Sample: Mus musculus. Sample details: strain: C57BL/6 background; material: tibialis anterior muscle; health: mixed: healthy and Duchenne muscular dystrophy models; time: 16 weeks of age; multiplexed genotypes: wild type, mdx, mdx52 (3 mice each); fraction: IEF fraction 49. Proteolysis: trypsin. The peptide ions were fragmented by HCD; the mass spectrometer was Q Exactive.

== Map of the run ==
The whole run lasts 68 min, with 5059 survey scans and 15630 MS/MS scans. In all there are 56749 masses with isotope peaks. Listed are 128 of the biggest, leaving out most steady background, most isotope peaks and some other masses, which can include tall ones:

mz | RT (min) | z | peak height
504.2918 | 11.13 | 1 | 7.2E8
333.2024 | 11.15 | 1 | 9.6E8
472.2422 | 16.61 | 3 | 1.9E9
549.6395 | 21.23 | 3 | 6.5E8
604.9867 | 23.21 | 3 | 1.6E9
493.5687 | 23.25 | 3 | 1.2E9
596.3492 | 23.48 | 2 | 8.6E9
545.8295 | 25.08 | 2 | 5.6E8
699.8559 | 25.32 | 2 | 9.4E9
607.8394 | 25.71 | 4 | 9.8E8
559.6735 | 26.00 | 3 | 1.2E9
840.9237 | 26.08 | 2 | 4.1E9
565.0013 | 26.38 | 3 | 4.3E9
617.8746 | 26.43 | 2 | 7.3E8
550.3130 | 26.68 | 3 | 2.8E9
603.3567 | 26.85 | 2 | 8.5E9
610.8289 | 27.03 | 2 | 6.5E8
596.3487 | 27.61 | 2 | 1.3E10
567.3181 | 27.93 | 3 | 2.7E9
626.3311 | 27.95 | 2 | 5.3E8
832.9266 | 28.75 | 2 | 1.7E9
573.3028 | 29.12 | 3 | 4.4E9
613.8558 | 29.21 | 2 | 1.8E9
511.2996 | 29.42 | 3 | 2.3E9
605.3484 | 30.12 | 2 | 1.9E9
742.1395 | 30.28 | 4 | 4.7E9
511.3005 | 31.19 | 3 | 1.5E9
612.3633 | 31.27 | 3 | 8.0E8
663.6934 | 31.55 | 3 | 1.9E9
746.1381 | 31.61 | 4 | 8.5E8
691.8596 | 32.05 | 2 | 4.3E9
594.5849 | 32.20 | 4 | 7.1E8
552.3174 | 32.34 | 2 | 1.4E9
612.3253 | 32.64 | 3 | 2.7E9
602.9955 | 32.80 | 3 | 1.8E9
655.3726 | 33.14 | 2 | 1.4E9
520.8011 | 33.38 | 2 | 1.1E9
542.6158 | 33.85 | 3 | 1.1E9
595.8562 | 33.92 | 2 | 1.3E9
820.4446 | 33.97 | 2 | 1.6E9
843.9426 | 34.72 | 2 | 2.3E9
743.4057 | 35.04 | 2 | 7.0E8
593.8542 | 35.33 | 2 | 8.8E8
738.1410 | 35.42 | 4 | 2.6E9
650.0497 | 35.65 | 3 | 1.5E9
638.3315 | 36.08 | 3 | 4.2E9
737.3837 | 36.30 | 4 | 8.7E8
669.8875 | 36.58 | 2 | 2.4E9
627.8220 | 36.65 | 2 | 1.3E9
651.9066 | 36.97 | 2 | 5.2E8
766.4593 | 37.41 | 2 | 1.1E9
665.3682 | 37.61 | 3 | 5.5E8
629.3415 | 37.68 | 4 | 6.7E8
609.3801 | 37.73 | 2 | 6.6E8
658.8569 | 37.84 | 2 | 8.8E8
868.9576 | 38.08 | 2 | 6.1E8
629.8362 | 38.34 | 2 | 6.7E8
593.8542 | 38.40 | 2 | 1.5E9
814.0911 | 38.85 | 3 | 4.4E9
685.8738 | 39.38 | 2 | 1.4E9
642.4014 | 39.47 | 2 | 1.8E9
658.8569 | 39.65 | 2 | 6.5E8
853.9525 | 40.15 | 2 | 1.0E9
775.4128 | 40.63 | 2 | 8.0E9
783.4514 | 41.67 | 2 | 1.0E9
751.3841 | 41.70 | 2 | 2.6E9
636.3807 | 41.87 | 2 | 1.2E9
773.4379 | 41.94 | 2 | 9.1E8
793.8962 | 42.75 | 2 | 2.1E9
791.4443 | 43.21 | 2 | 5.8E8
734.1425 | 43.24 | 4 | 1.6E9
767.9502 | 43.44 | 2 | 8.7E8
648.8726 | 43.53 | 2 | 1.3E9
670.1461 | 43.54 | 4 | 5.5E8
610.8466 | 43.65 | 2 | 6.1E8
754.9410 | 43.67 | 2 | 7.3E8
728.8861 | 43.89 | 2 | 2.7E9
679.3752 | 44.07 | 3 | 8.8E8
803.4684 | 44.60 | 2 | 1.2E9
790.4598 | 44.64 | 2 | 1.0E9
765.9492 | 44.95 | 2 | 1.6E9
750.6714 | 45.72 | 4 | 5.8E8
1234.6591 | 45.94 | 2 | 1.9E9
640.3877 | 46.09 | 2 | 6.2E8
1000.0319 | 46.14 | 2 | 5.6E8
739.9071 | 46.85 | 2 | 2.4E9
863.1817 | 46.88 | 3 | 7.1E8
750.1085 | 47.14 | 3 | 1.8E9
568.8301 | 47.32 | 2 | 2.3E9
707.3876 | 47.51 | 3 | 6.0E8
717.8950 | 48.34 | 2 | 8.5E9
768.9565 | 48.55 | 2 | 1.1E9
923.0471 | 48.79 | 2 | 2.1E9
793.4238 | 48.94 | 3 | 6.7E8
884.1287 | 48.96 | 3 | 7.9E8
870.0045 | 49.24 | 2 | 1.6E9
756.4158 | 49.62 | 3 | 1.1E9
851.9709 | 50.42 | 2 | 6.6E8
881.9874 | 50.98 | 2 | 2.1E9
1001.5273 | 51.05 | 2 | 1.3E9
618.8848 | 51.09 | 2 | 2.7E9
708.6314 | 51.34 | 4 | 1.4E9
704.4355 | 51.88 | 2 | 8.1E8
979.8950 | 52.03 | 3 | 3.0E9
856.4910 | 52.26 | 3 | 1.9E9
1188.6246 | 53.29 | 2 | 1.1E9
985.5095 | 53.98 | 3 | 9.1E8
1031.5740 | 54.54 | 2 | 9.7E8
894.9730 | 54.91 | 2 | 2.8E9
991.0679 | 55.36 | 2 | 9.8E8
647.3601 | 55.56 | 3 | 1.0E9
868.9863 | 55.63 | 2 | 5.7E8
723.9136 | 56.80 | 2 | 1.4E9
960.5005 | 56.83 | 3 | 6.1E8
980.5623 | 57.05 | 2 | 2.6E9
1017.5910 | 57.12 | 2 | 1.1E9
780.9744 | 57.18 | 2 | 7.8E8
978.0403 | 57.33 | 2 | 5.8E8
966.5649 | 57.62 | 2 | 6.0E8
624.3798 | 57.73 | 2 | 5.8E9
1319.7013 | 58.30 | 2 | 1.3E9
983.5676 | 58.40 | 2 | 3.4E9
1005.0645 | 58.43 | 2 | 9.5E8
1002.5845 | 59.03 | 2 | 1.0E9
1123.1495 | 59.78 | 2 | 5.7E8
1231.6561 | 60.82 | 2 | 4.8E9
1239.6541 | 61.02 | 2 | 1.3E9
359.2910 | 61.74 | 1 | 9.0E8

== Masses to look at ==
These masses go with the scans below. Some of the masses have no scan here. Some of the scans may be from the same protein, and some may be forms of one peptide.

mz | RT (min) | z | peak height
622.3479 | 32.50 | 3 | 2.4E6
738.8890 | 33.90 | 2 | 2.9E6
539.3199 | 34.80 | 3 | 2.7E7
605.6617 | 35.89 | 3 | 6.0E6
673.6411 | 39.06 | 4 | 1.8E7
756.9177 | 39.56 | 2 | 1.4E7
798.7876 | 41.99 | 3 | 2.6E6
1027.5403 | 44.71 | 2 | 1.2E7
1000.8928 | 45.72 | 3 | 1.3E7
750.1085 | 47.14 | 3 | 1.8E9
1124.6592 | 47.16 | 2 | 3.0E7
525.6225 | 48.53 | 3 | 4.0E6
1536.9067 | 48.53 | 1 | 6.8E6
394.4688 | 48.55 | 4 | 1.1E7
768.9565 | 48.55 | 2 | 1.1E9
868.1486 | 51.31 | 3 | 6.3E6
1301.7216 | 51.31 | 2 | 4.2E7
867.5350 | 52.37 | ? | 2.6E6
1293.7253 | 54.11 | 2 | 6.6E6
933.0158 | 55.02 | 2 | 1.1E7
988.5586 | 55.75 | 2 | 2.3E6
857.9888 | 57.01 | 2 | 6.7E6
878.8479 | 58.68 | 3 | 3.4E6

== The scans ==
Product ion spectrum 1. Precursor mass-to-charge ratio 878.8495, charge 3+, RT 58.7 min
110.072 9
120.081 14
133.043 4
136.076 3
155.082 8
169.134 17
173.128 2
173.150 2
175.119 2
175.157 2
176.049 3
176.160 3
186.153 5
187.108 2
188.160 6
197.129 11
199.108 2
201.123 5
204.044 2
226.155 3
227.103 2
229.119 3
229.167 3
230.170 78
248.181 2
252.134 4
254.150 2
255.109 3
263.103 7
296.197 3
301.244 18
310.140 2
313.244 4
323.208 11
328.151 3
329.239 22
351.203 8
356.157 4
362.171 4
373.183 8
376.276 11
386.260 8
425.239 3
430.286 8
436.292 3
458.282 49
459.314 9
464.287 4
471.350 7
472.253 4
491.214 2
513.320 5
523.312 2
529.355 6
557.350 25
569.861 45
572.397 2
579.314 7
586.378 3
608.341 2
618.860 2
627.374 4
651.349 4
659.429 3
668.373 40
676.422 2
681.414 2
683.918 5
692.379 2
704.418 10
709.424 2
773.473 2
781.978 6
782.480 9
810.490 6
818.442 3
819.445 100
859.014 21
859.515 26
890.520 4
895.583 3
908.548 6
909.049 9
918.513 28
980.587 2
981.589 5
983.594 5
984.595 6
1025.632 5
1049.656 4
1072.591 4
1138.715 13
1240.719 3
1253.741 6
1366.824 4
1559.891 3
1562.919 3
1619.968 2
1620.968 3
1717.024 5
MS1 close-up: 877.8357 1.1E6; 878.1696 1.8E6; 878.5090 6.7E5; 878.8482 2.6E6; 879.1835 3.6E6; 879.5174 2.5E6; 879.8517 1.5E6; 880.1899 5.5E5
Fragment ions: 175.119 -> y1, 373.183 -> y3, 472.253 -> y4, 668.373 -> y6, 1025.632 -> y7, 513.320 -> y7²⁺, 1138.715 -> y8, 569.861 -> y8²⁺, 1253.741 -> y9, 627.374 -> y9²⁺, 1366.824 -> y10, 683.918 -> y10²⁺, 781.978 -> y12²⁺, 1619.968 -> y13, 810.490 -> y13²⁺, 1717.024 -> y14, 859.014 -> y14²⁺, 908.548 -> y15²⁺, 329.239 -> b1, 458.282 -> b2, 557.350 -> b3, 704.418 -> b4, 819.445 -> b5, 918.513 -> b6, 1072.591 -> b8, 255.109 -> y2-NH3, 356.157 -> y3-NH3, 651.349 -> y6-NH3, 618.860 -> y9-NH3²⁺, 301.244 -> a1, 430.286 -> a2, 529.355 -> a3, 676.422 -> a4, 890.520 -> a6, 155.082 -> int PG, 169.134 -> int VP-CO, 173.128 -> int VT-CO, 197.129 -> int VP, 201.123 -> int VT, 229.119 -> int EV, 252.134 -> int PGP, 254.150 -> int VPG, 263.103 -> int FD, 296.197 -> int PVV, 351.203 -> int VPGP, 362.171 -> int VFD, 425.239 -> int PVLD, 464.287 -> int PGPVL, 471.350 -> int LK(+229.16), 491.214 -> int EVFD, 579.314 -> int PGPVLD, 586.378 -> int DLK(+229.16), 895.583 -> int PVLDLK(+229.16), 120.081 -> immonium F, 230.170 -> tag ion, 782.480 -> y12²⁺ 13C, 859.515 -> y14²⁺ 13C, 909.049 -> y15²⁺ 13C, 1620.968 -> y13 13C
Likeliest peptide: (+229.16)-VEVFDVPGPVLDLK(+229.16)PVVTN(-17.03)R
Certainty: moderate, 75%
Other contenders: none found
Source protein: Titin (Ttn, A2ASS6), if the peptide is right

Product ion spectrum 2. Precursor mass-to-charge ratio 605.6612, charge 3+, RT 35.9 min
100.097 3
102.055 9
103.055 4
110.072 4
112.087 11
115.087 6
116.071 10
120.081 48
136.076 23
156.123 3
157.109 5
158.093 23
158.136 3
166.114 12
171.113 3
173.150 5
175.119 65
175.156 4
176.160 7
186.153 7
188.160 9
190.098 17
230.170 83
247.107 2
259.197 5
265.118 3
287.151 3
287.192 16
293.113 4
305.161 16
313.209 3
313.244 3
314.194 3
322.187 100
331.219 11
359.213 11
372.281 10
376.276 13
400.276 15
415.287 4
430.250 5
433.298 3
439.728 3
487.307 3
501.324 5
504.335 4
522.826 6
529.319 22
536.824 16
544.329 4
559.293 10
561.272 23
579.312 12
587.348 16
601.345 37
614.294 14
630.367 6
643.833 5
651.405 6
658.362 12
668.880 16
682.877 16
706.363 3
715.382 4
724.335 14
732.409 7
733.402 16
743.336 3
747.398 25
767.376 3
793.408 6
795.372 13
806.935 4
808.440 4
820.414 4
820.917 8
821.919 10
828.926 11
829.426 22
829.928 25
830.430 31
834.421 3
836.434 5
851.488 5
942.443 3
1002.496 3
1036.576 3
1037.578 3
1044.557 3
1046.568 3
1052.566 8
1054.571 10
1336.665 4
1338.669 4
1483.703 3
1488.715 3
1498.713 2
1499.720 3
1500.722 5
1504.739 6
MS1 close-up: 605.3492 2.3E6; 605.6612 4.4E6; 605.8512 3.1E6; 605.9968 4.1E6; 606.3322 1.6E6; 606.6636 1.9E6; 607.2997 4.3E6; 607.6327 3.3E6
Fragment ions: 175.119 -> y1, 322.187 -> y2, 614.294 -> y4, 743.336 -> y5, 579.312 -> y7²⁺, 643.833 -> y8²⁺, 287.192 -> b1, 400.276 -> b2, 529.319 -> b3, 658.362 -> b4, 715.382 -> b5, 536.824 -> b6²⁺, 601.345 -> b7²⁺, 682.877 -> b8²⁺, 747.398 -> b9²⁺, 157.109 -> y1-H2O, 158.093 -> y1-NH3, 305.161 -> y2-NH3, 259.197 -> a1, 372.281 -> a2, 501.324 -> a3, 630.367 -> a4, 265.118 -> int EY-CO, 293.113 -> int EY, 415.287 -> int GK(+229.16), 487.307 -> int K(+229.16)E, 544.329 -> int EGK(+229.16), 102.055 -> immonium E, 112.087 -> immonium R-NH3, 120.081 -> immonium F, 136.076 -> immonium Y, 230.170 -> tag ion
Likeliest peptide: (+229.16)-GLEEGK(+229.16)EYQ(+0.98)FR
Certainty: very strong, 99%
Other contenders: none found
Source protein: Titin (Ttn, A2ASS6)

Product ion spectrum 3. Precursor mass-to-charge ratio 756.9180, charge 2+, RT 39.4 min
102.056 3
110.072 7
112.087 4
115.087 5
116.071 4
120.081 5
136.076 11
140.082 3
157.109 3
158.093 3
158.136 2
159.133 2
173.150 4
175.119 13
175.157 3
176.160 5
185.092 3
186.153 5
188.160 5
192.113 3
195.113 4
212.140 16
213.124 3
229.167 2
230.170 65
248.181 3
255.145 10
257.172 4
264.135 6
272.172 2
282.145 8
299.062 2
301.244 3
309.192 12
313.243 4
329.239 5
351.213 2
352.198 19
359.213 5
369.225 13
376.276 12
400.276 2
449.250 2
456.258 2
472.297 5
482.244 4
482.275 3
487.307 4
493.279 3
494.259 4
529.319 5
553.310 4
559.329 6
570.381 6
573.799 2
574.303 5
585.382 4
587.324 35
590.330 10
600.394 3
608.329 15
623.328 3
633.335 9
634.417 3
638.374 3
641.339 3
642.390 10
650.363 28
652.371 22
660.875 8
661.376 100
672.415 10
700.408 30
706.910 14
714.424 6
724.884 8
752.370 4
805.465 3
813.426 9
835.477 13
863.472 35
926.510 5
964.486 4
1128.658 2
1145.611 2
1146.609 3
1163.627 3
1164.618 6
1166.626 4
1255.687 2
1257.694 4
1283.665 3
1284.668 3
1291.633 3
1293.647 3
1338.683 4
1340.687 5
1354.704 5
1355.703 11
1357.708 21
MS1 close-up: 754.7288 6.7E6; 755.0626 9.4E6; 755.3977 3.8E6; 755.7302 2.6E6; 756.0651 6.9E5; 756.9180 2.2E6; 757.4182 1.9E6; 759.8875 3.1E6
Fragment ions: 175.119 -> y1, 272.172 -> y2, 369.225 -> y3, 456.258 -> y4, 553.310 -> y5, 650.363 -> y6, 813.426 -> y7, 926.510 -> y8, 359.213 -> b1, 587.324 -> b2, 700.408 -> b3, 863.472 -> b4, 157.109 -> y1-H2O, 158.093 -> y1-NH3, 255.145 -> y2-NH3, 351.213 -> y3-H2O, 352.198 -> y3-NH3, 633.335 -> y6-NH3, 559.329 -> a2, 672.415 -> a3, 835.477 -> a4, 264.135 -> int PPS-H2O, 282.145 -> int PPS, 102.056 -> immonium E, 112.087 -> immonium R-NH3, 136.076 -> immonium Y, 230.170 -> tag ion
Likeliest peptide: (+229.16)-EK(+100.02)LYPPSPPR
Certainty: strong, 90%
Other contenders: none found
Source protein: Titin (Ttn, A2ASS6)

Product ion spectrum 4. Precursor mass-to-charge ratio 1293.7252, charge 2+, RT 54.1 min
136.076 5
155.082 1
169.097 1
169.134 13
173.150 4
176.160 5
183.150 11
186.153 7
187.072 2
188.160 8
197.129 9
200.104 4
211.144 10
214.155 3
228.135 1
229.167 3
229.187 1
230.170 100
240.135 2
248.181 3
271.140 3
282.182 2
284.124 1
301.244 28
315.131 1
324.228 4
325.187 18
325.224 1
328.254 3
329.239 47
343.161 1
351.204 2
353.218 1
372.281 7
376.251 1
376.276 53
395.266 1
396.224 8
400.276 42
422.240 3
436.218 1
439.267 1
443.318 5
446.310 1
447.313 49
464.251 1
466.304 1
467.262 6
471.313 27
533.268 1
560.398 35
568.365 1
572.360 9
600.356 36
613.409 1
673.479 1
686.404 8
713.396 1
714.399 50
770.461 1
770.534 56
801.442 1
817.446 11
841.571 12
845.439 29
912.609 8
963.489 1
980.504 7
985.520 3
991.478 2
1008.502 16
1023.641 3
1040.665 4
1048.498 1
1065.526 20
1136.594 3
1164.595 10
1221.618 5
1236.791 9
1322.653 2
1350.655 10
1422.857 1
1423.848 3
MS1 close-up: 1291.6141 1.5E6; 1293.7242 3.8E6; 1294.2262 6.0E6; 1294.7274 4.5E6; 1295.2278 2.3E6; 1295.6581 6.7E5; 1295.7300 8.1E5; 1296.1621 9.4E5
Fragment ions: 376.276 -> y1, 447.313 -> y2, 560.398 -> y3, 673.479 -> y4, 770.534 -> y5, 841.571 -> y6, 912.609 -> y7, 1040.665 -> y8, 1236.791 -> y10, 1422.857 -> y12, 329.239 -> b1, 400.276 -> b2, 471.313 -> b3, 600.356 -> b4, 714.399 -> b5, 845.439 -> b6, 1008.502 -> b7, 1065.526 -> b8, 1164.595 -> b9, 1221.618 -> b10, 1350.655 -> b11, 1023.641 -> y8-NH3, 991.478 -> b7-NH3, 1048.498 -> b8-NH3, 301.244 -> a1, 372.281 -> a2, 443.318 -> a3, 572.360 -> a4, 686.404 -> a5, 817.446 -> a6, 980.504 -> a7, 1136.594 -> a9, 169.097 -> int AP, 169.134 -> int PV-CO, 183.150 -> int PI-CO, 187.072 -> int GE, 197.129 -> int PV, 200.104 -> int QA, 211.144 -> int PI, 228.135 -> int VQ, 240.135 -> int AAP, 271.140 -> int QAA, 282.182 -> int API, 284.124 -> int GEP, 315.131 -> int AEN, 324.228 -> int PII, 325.187 -> int PVQ, 343.161 -> int GVGE, 353.218 -> int AAPI, 395.266 -> int APII, 396.224 -> int PVQA, 467.262 -> int PVQAA, 136.076 -> immonium Y, 230.170 -> tag ion
Likeliest peptide: (+229.16)-VAAENMYGVGEPVQAAPIIAK(+229.16)
Certainty: very strong, 99%
Other contenders: none found
Source protein: Titin (Ttn, A2ASS6)

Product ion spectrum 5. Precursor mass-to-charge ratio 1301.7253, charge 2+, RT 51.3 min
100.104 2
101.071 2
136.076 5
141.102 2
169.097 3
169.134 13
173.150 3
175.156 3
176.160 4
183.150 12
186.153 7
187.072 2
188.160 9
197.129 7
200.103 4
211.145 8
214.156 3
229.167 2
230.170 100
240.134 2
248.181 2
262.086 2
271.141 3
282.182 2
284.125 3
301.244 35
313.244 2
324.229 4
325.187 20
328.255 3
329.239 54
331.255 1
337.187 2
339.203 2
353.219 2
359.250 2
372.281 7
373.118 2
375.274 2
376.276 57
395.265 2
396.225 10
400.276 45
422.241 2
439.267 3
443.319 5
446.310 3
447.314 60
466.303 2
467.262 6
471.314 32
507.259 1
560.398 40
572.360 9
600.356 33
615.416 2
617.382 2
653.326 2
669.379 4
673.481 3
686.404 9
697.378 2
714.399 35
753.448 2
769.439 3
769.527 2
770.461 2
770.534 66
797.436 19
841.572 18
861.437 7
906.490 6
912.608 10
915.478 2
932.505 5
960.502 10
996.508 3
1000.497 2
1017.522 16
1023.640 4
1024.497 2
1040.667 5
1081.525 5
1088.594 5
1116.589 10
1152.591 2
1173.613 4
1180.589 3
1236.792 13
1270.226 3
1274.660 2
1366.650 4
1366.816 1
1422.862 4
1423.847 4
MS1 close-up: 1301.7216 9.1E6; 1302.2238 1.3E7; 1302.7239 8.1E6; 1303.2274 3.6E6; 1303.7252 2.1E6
Against scan 4, the neutral mass is about 16.00 Da heavier. The peaks in common include scan 4's y3, y4, y5, y6, y7, y8, y10 and y12. Shifted by that mass: that scan's b6 to 861.437, b7 to 1024.497, b8 to 1081.525, b9 to 1180.589, b11 to 1366.650.
Fragment ions: 376.276 -> y1, 447.314 -> y2, 560.398 -> y3, 673.481 -> y4, 770.534 -> y5, 841.572 -> y6, 912.608 -> y7, 1040.667 -> y8, 1236.792 -> y10, 1422.862 -> y12, 329.239 -> b1, 400.276 -> b2, 471.314 -> b3, 600.356 -> b4, 714.399 -> b5, 861.437 -> b6, 1024.497 -> b7, 1081.525 -> b8, 1180.589 -> b9, 1366.650 -> b11, 359.250 -> y1-NH3, 1023.640 -> y8-NH3, 697.378 -> b5-NH3, 797.436 -> b6-CH4SO, 960.502 -> b7-CH4SO, 1017.522 -> b8-CH4SO, 1116.589 -> b9-CH4SO, 1173.613 -> b10-CH4SO, 301.244 -> a1, 372.281 -> a2, 443.319 -> a3, 572.360 -> a4, 686.404 -> a5, 996.508 -> a7, 1152.591 -> a9, 141.102 -> int AP-CO, 169.097 -> int AP, 169.134 -> int PV-CO, 183.150 -> int PI-CO, 187.072 -> int GE, 197.129 -> int PV, 200.103 -> int QA, 211.145 -> int PI, 240.134 -> int AAP, 262.086 -> int NM(+15.99), 271.141 -> int QAA, 282.182 -> int API, 284.125 -> int GEP, 324.229 -> int PII, 325.187 -> int PVQ, 353.219 -> int AAPI, 395.265 -> int APII, 396.225 -> int PVQA, 467.262 -> int PVQAA, 101.071 -> immonium Q, 136.076 -> immonium Y, 230.170 -> tag ion
Likeliest peptide: (+229.16)-VAAENM(+15.99)YGVGEPVQAAPIIAK(+229.16)
Certainty: very strong, 99%
Other contenders: none found
Source protein: Titin (Ttn, A2ASS6)

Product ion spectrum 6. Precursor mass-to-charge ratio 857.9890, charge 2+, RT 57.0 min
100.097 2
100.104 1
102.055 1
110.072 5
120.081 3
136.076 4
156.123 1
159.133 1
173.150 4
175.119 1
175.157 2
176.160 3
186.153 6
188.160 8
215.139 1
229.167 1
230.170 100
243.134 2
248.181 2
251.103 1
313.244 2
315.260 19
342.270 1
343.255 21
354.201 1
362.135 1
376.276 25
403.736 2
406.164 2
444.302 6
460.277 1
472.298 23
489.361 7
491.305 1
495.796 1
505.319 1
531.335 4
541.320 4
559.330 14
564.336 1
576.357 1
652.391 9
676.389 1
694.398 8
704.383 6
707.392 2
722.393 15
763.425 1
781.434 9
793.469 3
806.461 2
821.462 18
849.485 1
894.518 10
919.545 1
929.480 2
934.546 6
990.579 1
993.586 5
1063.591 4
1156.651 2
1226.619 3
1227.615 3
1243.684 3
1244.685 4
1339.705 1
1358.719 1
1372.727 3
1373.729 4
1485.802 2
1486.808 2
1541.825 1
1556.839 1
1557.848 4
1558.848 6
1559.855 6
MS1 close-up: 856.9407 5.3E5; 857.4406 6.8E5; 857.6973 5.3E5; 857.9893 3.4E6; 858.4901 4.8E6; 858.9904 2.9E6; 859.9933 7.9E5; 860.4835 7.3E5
Fragment ions: 376.276 -> y1, 489.361 -> y2, 652.391 -> y3, 781.434 -> y4, 894.518 -> y5, 993.586 -> y6, 1156.651 -> y7, 1243.684 -> y8, 1372.727 -> y9, 343.255 -> b1, 472.298 -> b2, 559.330 -> b3, 722.393 -> b4, 821.462 -> b5, 934.546 -> b6, 1063.591 -> b7, 1226.619 -> b8, 1339.705 -> b9, 763.425 -> y4-H2O, 541.320 -> b3-H2O, 704.383 -> b4-H2O, 315.260 -> a1, 444.302 -> a2, 531.335 -> a3, 694.398 -> a4, 793.469 -> a5, 849.485 -> p-NH3²⁺, 215.139 -> int IE-CO, 243.134 -> int IE, 251.103 -> int SY, 406.164 -> int IEM(+31.99), 102.055 -> immonium E, 136.076 -> immonium Y, 230.170 -> tag ion, 1227.615 -> b8 13C, 1244.685 -> y8 13C, 1373.729 -> y9 13C
Likeliest peptide: (+229.16)-IESYVIEM(+31.99)LK(+229.16)
Certainty: strong, 90%
Other contenders: none found
Source protein: Titin (Ttn, A2ASS6)

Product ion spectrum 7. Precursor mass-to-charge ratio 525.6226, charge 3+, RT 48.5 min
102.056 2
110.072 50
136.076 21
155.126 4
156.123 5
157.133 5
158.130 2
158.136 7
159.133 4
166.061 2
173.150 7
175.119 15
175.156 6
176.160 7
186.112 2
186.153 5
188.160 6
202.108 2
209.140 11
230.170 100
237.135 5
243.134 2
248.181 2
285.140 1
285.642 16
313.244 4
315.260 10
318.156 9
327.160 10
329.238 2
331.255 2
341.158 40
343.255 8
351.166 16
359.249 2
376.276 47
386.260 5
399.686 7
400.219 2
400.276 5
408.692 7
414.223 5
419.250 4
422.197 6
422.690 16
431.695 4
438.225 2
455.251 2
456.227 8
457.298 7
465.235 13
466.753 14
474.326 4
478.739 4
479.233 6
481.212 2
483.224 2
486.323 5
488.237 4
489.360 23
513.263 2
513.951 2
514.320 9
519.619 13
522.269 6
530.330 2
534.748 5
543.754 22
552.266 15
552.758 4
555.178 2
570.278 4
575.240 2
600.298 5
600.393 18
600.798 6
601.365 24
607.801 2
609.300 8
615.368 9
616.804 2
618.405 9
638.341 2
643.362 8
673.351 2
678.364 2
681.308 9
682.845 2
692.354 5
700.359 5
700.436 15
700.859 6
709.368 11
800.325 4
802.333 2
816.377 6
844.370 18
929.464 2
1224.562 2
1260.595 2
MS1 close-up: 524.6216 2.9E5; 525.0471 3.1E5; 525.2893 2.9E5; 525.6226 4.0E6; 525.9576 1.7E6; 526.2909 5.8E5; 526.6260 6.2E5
Fragment ions: 376.276 -> y1, 489.360 -> y2, 618.405 -> y3, 616.804 -> y9²⁺, 343.255 -> b1, 400.276 -> b2, 457.298 -> b3, 514.320 -> b4, 681.308 -> b5, 844.370 -> b6, 359.249 -> y1-NH3, 600.393 -> y3-H2O, 522.269 -> y6-H2O²⁺, 607.801 -> y9-H2O²⁺, 315.260 -> a1, 486.323 -> a4, 816.377 -> a6, 519.619 -> p-H2O³⁺, 102.056 -> immonium E, 136.076 -> immonium Y, 230.170 -> tag ion
Likeliest peptide: (+229.16)-IGGGEYIELK(+229.16) plus a calcium ion in place of two protons (+37.947 Da), site not determined
Certainty: strong, 90%
Other contenders: none found
Source protein: Titin (Ttn, A2ASS6)

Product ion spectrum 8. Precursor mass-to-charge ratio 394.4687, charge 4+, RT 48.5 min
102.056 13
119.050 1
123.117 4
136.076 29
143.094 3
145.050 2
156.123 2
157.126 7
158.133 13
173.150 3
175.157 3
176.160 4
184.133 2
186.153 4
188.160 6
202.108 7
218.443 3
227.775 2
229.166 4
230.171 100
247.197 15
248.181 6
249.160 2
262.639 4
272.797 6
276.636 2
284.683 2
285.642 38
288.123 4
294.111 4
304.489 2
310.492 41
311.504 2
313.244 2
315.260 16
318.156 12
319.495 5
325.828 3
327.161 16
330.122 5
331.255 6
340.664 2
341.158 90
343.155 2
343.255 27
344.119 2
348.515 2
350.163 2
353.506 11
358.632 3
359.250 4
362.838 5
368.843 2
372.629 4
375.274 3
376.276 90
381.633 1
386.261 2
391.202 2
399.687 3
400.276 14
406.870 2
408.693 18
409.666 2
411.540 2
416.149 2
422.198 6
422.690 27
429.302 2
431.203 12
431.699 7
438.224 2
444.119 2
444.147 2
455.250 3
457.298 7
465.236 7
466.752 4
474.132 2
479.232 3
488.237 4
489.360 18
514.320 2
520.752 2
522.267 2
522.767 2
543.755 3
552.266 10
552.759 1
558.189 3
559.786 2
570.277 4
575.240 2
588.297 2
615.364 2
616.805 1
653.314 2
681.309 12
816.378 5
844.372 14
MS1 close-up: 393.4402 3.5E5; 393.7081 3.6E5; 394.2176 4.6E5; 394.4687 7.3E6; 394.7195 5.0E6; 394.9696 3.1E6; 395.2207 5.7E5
The same neutral mass as scan 7, in a different charge state and at about the same time. Shared peaks include scan 7's b2, b3, b4, b5, b6, y1, y2 and y9²⁺.
Fragment ions: 376.276 -> y1, 489.360 -> y2, 559.786 -> y7²⁺, 588.297 -> y8²⁺, 616.805 -> y9²⁺, 343.255 -> b1, 400.276 -> b2, 457.298 -> b3, 514.320 -> b4, 681.309 -> b5, 844.372 -> b6, 359.250 -> y1-NH3, 522.267 -> y6-H2O²⁺, 315.260 -> a1, 429.302 -> a3, 653.314 -> a5, 816.378 -> a6, 444.147 -> int E(+37.95)YI, 102.056 -> immonium E, 136.076 -> immonium Y, 230.171 -> tag ion, 522.767 -> y6-H2O²⁺ 13C
Likeliest peptide: (+229.16)-IGGGEYIELK(+229.16), carrying a calcium ion in place of two protons (+37.947 Da) at an undetermined site
Certainty: strong, 90%
Other contenders: none found
Source protein: Titin (Ttn, A2ASS6)

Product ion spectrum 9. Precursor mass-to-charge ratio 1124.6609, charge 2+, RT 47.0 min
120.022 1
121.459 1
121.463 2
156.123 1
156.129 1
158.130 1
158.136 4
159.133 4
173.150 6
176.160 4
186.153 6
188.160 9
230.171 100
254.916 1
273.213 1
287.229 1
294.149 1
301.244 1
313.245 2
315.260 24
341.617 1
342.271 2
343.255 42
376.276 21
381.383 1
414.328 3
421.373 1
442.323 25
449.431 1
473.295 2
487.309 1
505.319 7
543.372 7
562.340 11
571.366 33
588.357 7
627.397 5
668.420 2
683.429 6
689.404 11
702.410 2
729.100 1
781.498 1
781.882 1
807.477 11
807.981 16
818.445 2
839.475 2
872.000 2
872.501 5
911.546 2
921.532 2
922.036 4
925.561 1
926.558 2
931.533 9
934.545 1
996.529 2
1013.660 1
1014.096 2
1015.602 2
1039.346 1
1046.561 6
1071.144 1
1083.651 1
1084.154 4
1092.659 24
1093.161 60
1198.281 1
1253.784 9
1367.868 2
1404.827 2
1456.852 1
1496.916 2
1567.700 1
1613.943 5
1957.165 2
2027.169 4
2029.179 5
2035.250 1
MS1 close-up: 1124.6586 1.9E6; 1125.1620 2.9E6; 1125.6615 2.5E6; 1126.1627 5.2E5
Fragment ions: 376.276 -> y1, 505.319 -> y2, 839.475 -> y10²⁺, 343.255 -> b1, 442.323 -> b2, 571.366 -> b3, 668.420 -> b4, 781.498 -> b5, 1253.784 -> b7, 627.397 -> b7²⁺, 872.501 -> b11²⁺, 487.309 -> y2-H2O, 588.357 -> y3-CH4SO, 689.404 -> y4-CH4SO, 818.445 -> y5-CH4SO, 931.533 -> y6-CH4SO, 1046.561 -> y7-CH4SO, 1613.943 -> y10-CH4SO, 807.477 -> y10-CH4SO²⁺, 315.260 -> a1, 414.328 -> a2, 543.372 -> a3, 1092.659 -> p-CH4SO²⁺, 683.429 -> int PLK(+229.16)D, 925.561 -> int PLK(+229.16)DIE, 230.171 -> tag ion, 807.981 -> y10-CH4SO²⁺ 13C, 1093.161 -> p-CH4SO²⁺ 13C
Likeliest peptide: (+229.16)-IVEPLK(+229.16)DIETM(+15.99)EK(+229.16)
Certainty: very strong, 99%
Other contenders: none found
Source protein: Titin (Ttn, A2ASS6)

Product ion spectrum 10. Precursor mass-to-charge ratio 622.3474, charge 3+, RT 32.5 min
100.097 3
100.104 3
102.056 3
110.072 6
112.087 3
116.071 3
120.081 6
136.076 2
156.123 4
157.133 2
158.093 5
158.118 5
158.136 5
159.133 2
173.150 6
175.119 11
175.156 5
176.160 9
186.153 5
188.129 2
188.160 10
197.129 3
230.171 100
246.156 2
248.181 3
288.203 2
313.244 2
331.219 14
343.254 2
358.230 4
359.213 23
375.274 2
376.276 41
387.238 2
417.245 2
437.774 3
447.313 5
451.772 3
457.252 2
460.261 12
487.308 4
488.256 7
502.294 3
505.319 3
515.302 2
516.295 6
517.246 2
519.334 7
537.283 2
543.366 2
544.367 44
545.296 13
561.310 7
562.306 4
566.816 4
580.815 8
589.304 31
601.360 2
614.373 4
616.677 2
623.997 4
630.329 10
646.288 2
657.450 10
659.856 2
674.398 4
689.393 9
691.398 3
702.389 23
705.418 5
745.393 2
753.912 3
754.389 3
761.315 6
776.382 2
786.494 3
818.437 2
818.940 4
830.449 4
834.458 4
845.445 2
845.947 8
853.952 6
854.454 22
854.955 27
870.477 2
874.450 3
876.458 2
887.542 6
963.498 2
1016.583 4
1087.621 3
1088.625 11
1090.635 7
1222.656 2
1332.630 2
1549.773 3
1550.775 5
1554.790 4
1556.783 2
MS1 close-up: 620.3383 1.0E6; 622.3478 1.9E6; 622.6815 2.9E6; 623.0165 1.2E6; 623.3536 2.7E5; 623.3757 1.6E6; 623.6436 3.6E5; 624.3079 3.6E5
Fragment ions: 376.276 -> y1, 519.334 -> y2, 705.418 -> y3, 834.458 -> y4, 963.498 -> y5, 689.393 -> y7²⁺, 753.912 -> y8²⁺, 359.213 -> b1, 488.256 -> b2, 451.772 -> b4²⁺, 516.295 -> b5²⁺, 580.815 -> b6²⁺, 331.219 -> a1, 460.261 -> a2, 616.677 -> p-NH3³⁺, 102.056 -> immonium E, 230.171 -> tag ion
Likeliest peptide: (+229.16)-EEGK(+229.16)EEWE(+14.02)K(+229.16)
Certainty: weak, 55%
Other contenders: (+229.16)-EEGK(+229.16)EE(+14.02)WEK(+229.16) (very weak, 25%)
Source protein: Titin (Ttn, A2ASS6), if the peptide is right

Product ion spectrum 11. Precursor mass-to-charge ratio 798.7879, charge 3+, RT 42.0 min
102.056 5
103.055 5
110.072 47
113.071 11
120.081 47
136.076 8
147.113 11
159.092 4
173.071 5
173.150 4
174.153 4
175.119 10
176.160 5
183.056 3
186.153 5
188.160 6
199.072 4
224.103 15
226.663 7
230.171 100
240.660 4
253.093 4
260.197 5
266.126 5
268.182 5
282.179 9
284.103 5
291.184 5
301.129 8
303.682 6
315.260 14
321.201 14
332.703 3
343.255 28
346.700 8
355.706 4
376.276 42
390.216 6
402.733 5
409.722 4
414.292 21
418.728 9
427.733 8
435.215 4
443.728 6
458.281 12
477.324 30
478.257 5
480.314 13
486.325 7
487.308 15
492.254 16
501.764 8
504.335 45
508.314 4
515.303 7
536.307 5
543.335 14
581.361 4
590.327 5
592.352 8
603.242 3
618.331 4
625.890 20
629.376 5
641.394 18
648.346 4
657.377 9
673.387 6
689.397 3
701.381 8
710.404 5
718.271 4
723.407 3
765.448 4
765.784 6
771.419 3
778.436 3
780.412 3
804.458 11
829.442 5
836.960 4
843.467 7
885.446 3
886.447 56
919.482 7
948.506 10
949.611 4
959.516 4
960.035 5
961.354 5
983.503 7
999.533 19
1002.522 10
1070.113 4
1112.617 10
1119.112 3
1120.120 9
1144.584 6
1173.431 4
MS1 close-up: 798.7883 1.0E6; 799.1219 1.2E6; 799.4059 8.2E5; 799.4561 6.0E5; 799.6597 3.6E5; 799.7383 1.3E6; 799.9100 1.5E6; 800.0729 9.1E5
Fragment ions: 376.276 -> y1, 477.324 -> y2, 592.352 -> y3, 949.611 -> y4, 625.890 -> y7²⁺, 458.281 -> b1, 515.303 -> b2, 701.381 -> b3, 829.442 -> b4, 1144.584 -> b7, 959.516 -> b12²⁺, 960.035 -> y13-H2O²⁺, 487.308 -> a2, 673.387 -> a3, 159.092 -> immonium W, 230.171 -> tag ion
Likeliest peptide: (+229.16)-K(+100.02)GWQTVDTTVK(+229.16)DTK(+229.16)
Certainty: strong, 90%
Other contenders: none found
Source protein: Titin (Ttn, A2ASS6)

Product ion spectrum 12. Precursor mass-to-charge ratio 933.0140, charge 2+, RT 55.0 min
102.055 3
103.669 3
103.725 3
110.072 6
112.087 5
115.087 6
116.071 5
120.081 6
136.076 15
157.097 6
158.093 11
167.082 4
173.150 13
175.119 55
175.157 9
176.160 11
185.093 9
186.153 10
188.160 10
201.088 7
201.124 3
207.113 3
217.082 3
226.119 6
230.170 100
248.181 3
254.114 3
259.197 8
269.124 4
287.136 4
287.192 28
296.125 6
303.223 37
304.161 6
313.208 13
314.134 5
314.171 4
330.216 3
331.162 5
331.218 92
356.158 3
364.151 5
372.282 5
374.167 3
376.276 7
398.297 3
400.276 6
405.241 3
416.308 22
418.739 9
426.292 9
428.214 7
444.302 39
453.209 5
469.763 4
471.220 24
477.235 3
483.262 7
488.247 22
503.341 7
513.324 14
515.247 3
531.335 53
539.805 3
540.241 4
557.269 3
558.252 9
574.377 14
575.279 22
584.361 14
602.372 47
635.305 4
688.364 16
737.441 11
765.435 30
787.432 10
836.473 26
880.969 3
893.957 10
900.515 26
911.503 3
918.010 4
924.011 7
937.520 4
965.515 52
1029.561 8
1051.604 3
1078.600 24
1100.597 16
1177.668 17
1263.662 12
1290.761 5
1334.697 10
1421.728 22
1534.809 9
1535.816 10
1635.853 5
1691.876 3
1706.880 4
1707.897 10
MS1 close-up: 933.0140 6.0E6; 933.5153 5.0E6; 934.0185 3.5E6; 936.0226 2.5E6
Fragment ions: 175.119 -> y1, 304.161 -> y2, 488.247 -> y4, 575.279 -> y5, 688.364 -> y6, 787.432 -> y7, 900.515 -> y8, 1029.561 -> y9, 1100.597 -> y10, 1263.662 -> y11, 1334.697 -> y12, 1421.728 -> y13, 1534.809 -> y14, 331.218 -> b1, 444.302 -> b2, 531.335 -> b3, 602.372 -> b4, 765.435 -> b5, 836.473 -> b6, 965.515 -> b7, 1078.600 -> b8, 1177.668 -> b9, 1290.761 -> b10, 158.093 -> y1-NH3, 287.136 -> y2-NH3, 374.167 -> y3-NH3, 471.220 -> y4-NH3, 557.269 -> y5-H2O, 558.252 -> y5-NH3, 426.292 -> b2-H2O, 513.324 -> b3-H2O, 584.361 -> b4-H2O, 303.223 -> a1, 416.308 -> a2, 503.341 -> a3, 574.377 -> a4, 737.441 -> a5, 937.520 -> a7, 924.011 -> p-H2O²⁺, 157.097 -> int SP-CO, 167.082 -> int SP-H2O, 185.093 -> int SP, 201.088 -> int AE, 201.124 -> int IS, 217.082 -> int SE, 296.125 -> int PSE-H2O, 314.134 -> int PSE, 314.171 -> int AEL, 364.151 -> int YAE, 477.235 -> int YAEL, 102.055 -> immonium E, 112.087 -> immonium R-NH3, 136.076 -> immonium Y, 230.170 -> tag ion, 1535.816 -> y14 13C
Likeliest peptide: (+229.16)-TISAYAELVISPSER
Certainty: very strong, 99%
Other contenders: none found
Source protein: Titin (Ttn, A2ASS6)

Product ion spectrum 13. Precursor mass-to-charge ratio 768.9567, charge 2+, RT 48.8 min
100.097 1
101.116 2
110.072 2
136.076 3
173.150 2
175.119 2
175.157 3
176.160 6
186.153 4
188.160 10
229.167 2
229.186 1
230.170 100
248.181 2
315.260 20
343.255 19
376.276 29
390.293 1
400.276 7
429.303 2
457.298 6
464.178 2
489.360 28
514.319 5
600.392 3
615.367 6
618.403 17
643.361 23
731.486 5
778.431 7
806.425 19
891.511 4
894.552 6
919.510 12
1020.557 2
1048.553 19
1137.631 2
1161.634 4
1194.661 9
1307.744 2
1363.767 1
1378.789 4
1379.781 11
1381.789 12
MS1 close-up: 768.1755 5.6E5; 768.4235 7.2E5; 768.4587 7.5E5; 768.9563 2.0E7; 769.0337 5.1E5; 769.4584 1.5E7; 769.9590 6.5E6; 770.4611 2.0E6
Relative to scan 8, this peptide measures about 37.95 Da lighter. Shared peaks include scan 8's b1, b2, b3, b4, y1 and y2. Shifted by that mass: scan 8's b5 to 643.361, b6 to 806.425.
Fragment ions: 376.276 -> y1, 489.360 -> y2, 618.403 -> y3, 731.486 -> y4, 894.552 -> y5, 1137.631 -> y8, 1194.661 -> y9, 343.255 -> b1, 400.276 -> b2, 457.298 -> b3, 514.319 -> b4, 643.361 -> b5, 806.425 -> b6, 919.510 -> b7, 1048.553 -> b8, 1161.634 -> b9, 600.392 -> y3-H2O, 315.260 -> a1, 429.303 -> a3, 615.367 -> a5, 778.431 -> a6, 891.511 -> a7, 1020.557 -> a8, 136.076 -> immonium Y, 230.170 -> tag ion
Likeliest peptide: (+229.16)-IGGGEYIELK(+229.16)
Certainty: very strong, 99%
Other contenders: none found
Source protein: Titin (Ttn, A2ASS6)

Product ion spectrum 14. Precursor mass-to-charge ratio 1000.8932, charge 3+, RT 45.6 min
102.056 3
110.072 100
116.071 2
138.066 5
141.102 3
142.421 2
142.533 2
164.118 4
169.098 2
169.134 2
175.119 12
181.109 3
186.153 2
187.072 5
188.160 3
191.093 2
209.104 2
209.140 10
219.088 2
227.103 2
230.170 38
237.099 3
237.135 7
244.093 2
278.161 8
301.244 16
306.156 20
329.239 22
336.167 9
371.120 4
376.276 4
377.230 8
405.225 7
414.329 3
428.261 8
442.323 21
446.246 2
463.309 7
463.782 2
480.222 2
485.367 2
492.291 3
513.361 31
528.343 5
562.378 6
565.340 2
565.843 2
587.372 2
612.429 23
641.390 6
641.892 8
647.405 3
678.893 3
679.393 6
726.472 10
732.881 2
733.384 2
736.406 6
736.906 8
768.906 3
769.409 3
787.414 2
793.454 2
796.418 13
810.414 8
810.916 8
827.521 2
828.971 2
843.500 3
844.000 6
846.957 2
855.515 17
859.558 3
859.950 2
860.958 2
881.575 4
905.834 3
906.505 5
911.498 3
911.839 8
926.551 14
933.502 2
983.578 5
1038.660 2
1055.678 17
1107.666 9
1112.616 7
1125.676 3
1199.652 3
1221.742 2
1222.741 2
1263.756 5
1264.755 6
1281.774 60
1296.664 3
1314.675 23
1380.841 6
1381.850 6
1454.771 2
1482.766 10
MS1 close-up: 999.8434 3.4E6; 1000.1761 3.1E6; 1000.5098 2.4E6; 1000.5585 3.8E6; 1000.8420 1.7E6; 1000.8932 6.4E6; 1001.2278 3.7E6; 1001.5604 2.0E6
Fragment ions: 175.119 -> y1, 647.405 -> y3, 859.558 -> y5, 1055.678 -> y7, 528.343 -> y7²⁺, 1281.774 -> y9, 641.390 -> y9²⁺, 1380.841 -> y10, 843.500 -> y13²⁺, 329.239 -> b1, 442.323 -> b2, 513.361 -> b3, 612.429 -> b4, 726.472 -> b5, 855.515 -> b6, 926.551 -> b7, 983.578 -> b8, 1112.616 -> b9, 1199.652 -> b10, 1314.675 -> b11, 1482.766 -> b13, 810.414 -> b14²⁺, 859.950 -> b15²⁺, 1038.660 -> y7-NH3, 1263.756 -> y9-H2O, 1264.755 -> y9-NH3, 1296.664 -> b11-H2O, 301.244 -> a1, 414.329 -> a2, 485.367 -> a3, 827.521 -> a6, 1454.771 -> a13, 141.102 -> int PA-CO, 169.098 -> int PA, 181.109 -> int AH-CO, 187.072 -> int GE, 209.104 -> int AH, 209.140 -> int HV-CO, 227.103 -> int PE, 237.135 -> int HV, 244.093 -> int NE, 306.156 -> int PAH, 405.225 -> int PAHV, 102.056 -> immonium E, 110.072 -> immonium H, 230.170 -> tag ion, 641.892 -> y9²⁺ 13C, 810.916 -> b14²⁺ 13C, 844.000 -> y13²⁺ 13C, 1381.850 -> y10 13C
Likeliest peptide: (+229.16)-VLAVNEAGESDPAHVPEPVLVK(+229.16)DR with an M+1 precursor
Certainty: very strong, 99%
Other contenders: none found
Source protein: Titin (Ttn, A2ASS6)

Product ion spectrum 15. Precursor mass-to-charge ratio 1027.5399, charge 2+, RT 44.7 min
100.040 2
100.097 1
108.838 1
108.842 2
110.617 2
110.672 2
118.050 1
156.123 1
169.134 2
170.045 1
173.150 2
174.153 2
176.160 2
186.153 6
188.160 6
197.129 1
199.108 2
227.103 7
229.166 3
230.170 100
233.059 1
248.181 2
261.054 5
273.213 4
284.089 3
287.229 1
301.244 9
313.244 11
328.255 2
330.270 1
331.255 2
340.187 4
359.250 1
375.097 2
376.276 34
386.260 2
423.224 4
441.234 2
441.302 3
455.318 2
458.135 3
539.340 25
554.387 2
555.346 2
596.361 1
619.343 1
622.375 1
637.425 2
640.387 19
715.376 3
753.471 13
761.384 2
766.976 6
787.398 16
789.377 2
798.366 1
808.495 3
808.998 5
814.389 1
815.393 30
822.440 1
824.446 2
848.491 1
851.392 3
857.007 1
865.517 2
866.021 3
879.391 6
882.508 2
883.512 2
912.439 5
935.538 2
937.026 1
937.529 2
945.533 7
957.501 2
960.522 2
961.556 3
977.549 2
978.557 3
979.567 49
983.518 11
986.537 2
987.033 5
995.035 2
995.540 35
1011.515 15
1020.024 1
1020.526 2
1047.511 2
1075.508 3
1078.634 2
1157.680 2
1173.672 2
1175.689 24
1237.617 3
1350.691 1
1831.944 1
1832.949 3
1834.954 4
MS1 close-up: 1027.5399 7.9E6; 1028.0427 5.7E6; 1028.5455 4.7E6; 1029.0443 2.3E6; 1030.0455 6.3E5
Fragment ions: 376.276 -> y1, 539.340 -> y2, 640.387 -> y3, 753.471 -> y4, 882.508 -> y5, 979.567 -> y6, 1078.634 -> y7, 1175.689 -> y8, 879.391 -> b4, 1075.508 -> b6, 359.250 -> y1-NH3, 622.375 -> y3-H2O, 961.556 -> y6-H2O, 1157.680 -> y8-H2O, 815.393 -> b4-CH4SO, 912.439 -> b5-CH4SO, 1011.515 -> b6-CH4SO, 1237.617 -> b8-CH4SO, 1350.691 -> b9-CH4SO, 851.392 -> a4, 1047.511 -> a6, 995.540 -> p-CH4SO²⁺, 340.187 -> int PEL, 423.224 -> int PVPE, 441.234 -> int PELT, 230.170 -> tag ion, 883.512 -> y5 13C
Likeliest peptide: (+229.16)-C(+57.02)NM(+15.99)K(+100.02)PVPELTYK(+229.16)
Certainty: strong, 90%
Other contenders: none found
Source protein: Titin (Ttn, A2ASS6)

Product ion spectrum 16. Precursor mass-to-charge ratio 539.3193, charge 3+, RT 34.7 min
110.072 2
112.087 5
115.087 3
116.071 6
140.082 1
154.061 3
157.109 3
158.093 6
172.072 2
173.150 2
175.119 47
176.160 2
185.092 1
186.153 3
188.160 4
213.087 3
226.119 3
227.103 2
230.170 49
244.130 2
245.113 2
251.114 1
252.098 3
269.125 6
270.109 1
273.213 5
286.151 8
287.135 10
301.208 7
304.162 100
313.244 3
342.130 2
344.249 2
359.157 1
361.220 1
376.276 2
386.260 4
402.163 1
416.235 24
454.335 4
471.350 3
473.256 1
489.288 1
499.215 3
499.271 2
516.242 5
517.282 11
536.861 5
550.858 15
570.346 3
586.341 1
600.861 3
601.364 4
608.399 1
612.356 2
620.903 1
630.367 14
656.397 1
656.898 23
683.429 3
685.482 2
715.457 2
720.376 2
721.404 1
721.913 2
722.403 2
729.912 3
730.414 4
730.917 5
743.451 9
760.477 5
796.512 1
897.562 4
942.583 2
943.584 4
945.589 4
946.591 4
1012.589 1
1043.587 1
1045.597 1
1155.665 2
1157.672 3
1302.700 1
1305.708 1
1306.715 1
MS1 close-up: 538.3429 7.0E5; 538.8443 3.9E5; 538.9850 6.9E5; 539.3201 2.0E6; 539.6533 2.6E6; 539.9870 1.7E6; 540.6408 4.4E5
Fragment ions: 175.119 -> y1, 304.162 -> y2, 516.242 -> y4, 600.861 -> y8²⁺, 301.208 -> b1, 416.235 -> b2, 517.282 -> b3, 630.367 -> b4, 743.451 -> b5, 550.858 -> b6²⁺, 656.898 -> b8²⁺, 157.109 -> y1-H2O, 158.093 -> y1-NH3, 286.151 -> y2-H2O, 287.135 -> y2-NH3, 402.163 -> y3-NH3, 499.215 -> y4-NH3, 499.271 -> b3-H2O, 612.356 -> b4-H2O, 273.213 -> a1, 489.288 -> a3, 715.457 -> a5, 185.092 -> int PD-CO, 213.087 -> int PD, 342.130 -> int PDQ(+0.98), 471.350 -> int LK(+229.16), 570.346 -> int K(+229.16)PD, 683.429 -> int LK(+229.16)PD, 685.482 -> int TLLK(+229.16), 112.087 -> immonium R-NH3, 230.170 -> tag ion, 601.364 -> y8²⁺ 13C
Likeliest peptide: (+229.16)-ADTLLK(+229.16)PDQ(+0.98)R
Certainty: very strong, 99%
Other contenders: none found
Source protein: Titin (Ttn, A2ASS6)

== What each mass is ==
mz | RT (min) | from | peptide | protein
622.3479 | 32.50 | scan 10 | (+229.16)-EEGK(+229.16)EEWE(+14.02)K(+229.16) (uncertain) | Ttn, if the peptide is right
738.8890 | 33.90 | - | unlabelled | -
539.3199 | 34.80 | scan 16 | (+229.16)-ADTLLK(+229.16)PDQ(+0.98)R | Ttn
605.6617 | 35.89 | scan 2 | (+229.16)-GLEEGK(+229.16)EYQ(+0.98)FR | Ttn
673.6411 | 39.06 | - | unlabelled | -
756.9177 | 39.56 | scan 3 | (+229.16)-EK(+100.02)LYPPSPPR | Ttn
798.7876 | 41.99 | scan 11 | (+229.16)-K(+100.02)GWQTVDTTVK(+229.16)DTK(+229.16) | Ttn
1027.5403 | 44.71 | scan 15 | (+229.16)-C(+57.02)NM(+15.99)K(+100.02)PVPELTYK(+229.16) | Ttn
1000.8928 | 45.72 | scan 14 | (+229.16)-VLAVNEAGESDPAHVPEPVLVK(+229.16)DR with an M+1 precursor | Ttn
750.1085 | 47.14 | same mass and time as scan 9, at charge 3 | (+229.16)-IVEPLK(+229.16)DIETM(+15.99)EK(+229.16) | Ttn
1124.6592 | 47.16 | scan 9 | (+229.16)-IVEPLK(+229.16)DIETM(+15.99)EK(+229.16) | Ttn
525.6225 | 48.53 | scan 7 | (+229.16)-IGGGEYIELK(+229.16) and a calcium ion in place of two protons (+37.947 Da), position not fixed by the fragments | Ttn
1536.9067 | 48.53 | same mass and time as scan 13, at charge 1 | (+229.16)-IGGGEYIELK(+229.16) | Ttn
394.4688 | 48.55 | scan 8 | (+229.16)-IGGGEYIELK(+229.16) with a calcium ion in place of two protons (+37.947 Da); the site is not settled | Ttn
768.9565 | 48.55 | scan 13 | (+229.16)-IGGGEYIELK(+229.16) | Ttn
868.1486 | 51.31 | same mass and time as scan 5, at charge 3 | (+229.16)-VAAENM(+15.99)YGVGEPVQAAPIIAK(+229.16) | Ttn
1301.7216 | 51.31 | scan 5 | (+229.16)-VAAENM(+15.99)YGVGEPVQAAPIIAK(+229.16) | Ttn
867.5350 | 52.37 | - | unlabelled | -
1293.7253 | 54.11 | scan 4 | (+229.16)-VAAENMYGVGEPVQAAPIIAK(+229.16) | Ttn
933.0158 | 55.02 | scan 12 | (+229.16)-TISAYAELVISPSER | Ttn
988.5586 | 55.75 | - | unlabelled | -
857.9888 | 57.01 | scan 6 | (+229.16)-IESYVIEM(+31.99)LK(+229.16) | Ttn
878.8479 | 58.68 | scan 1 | (+229.16)-VEVFDVPGPVLDLK(+229.16)PVVTN(-17.03)R (uncertain) | Ttn, if the peptide is right

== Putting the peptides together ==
- Scans 2, 3, 4, 5, 6, 7, 8, 9, 11, 12, 13, 14, 15 and 16: 11 peptides of Titin (Ttn, A2ASS6). These scans cover residues 14525-14537, 15130-15141, 15234-15248, 15516-15525, 15646-15666, 15804-15813, 15868-15877, 15917-15930, 16348-16357, 16432-16442 and 18978-19001 of its 35213 residues. Scans 1 and 10 may belong here too.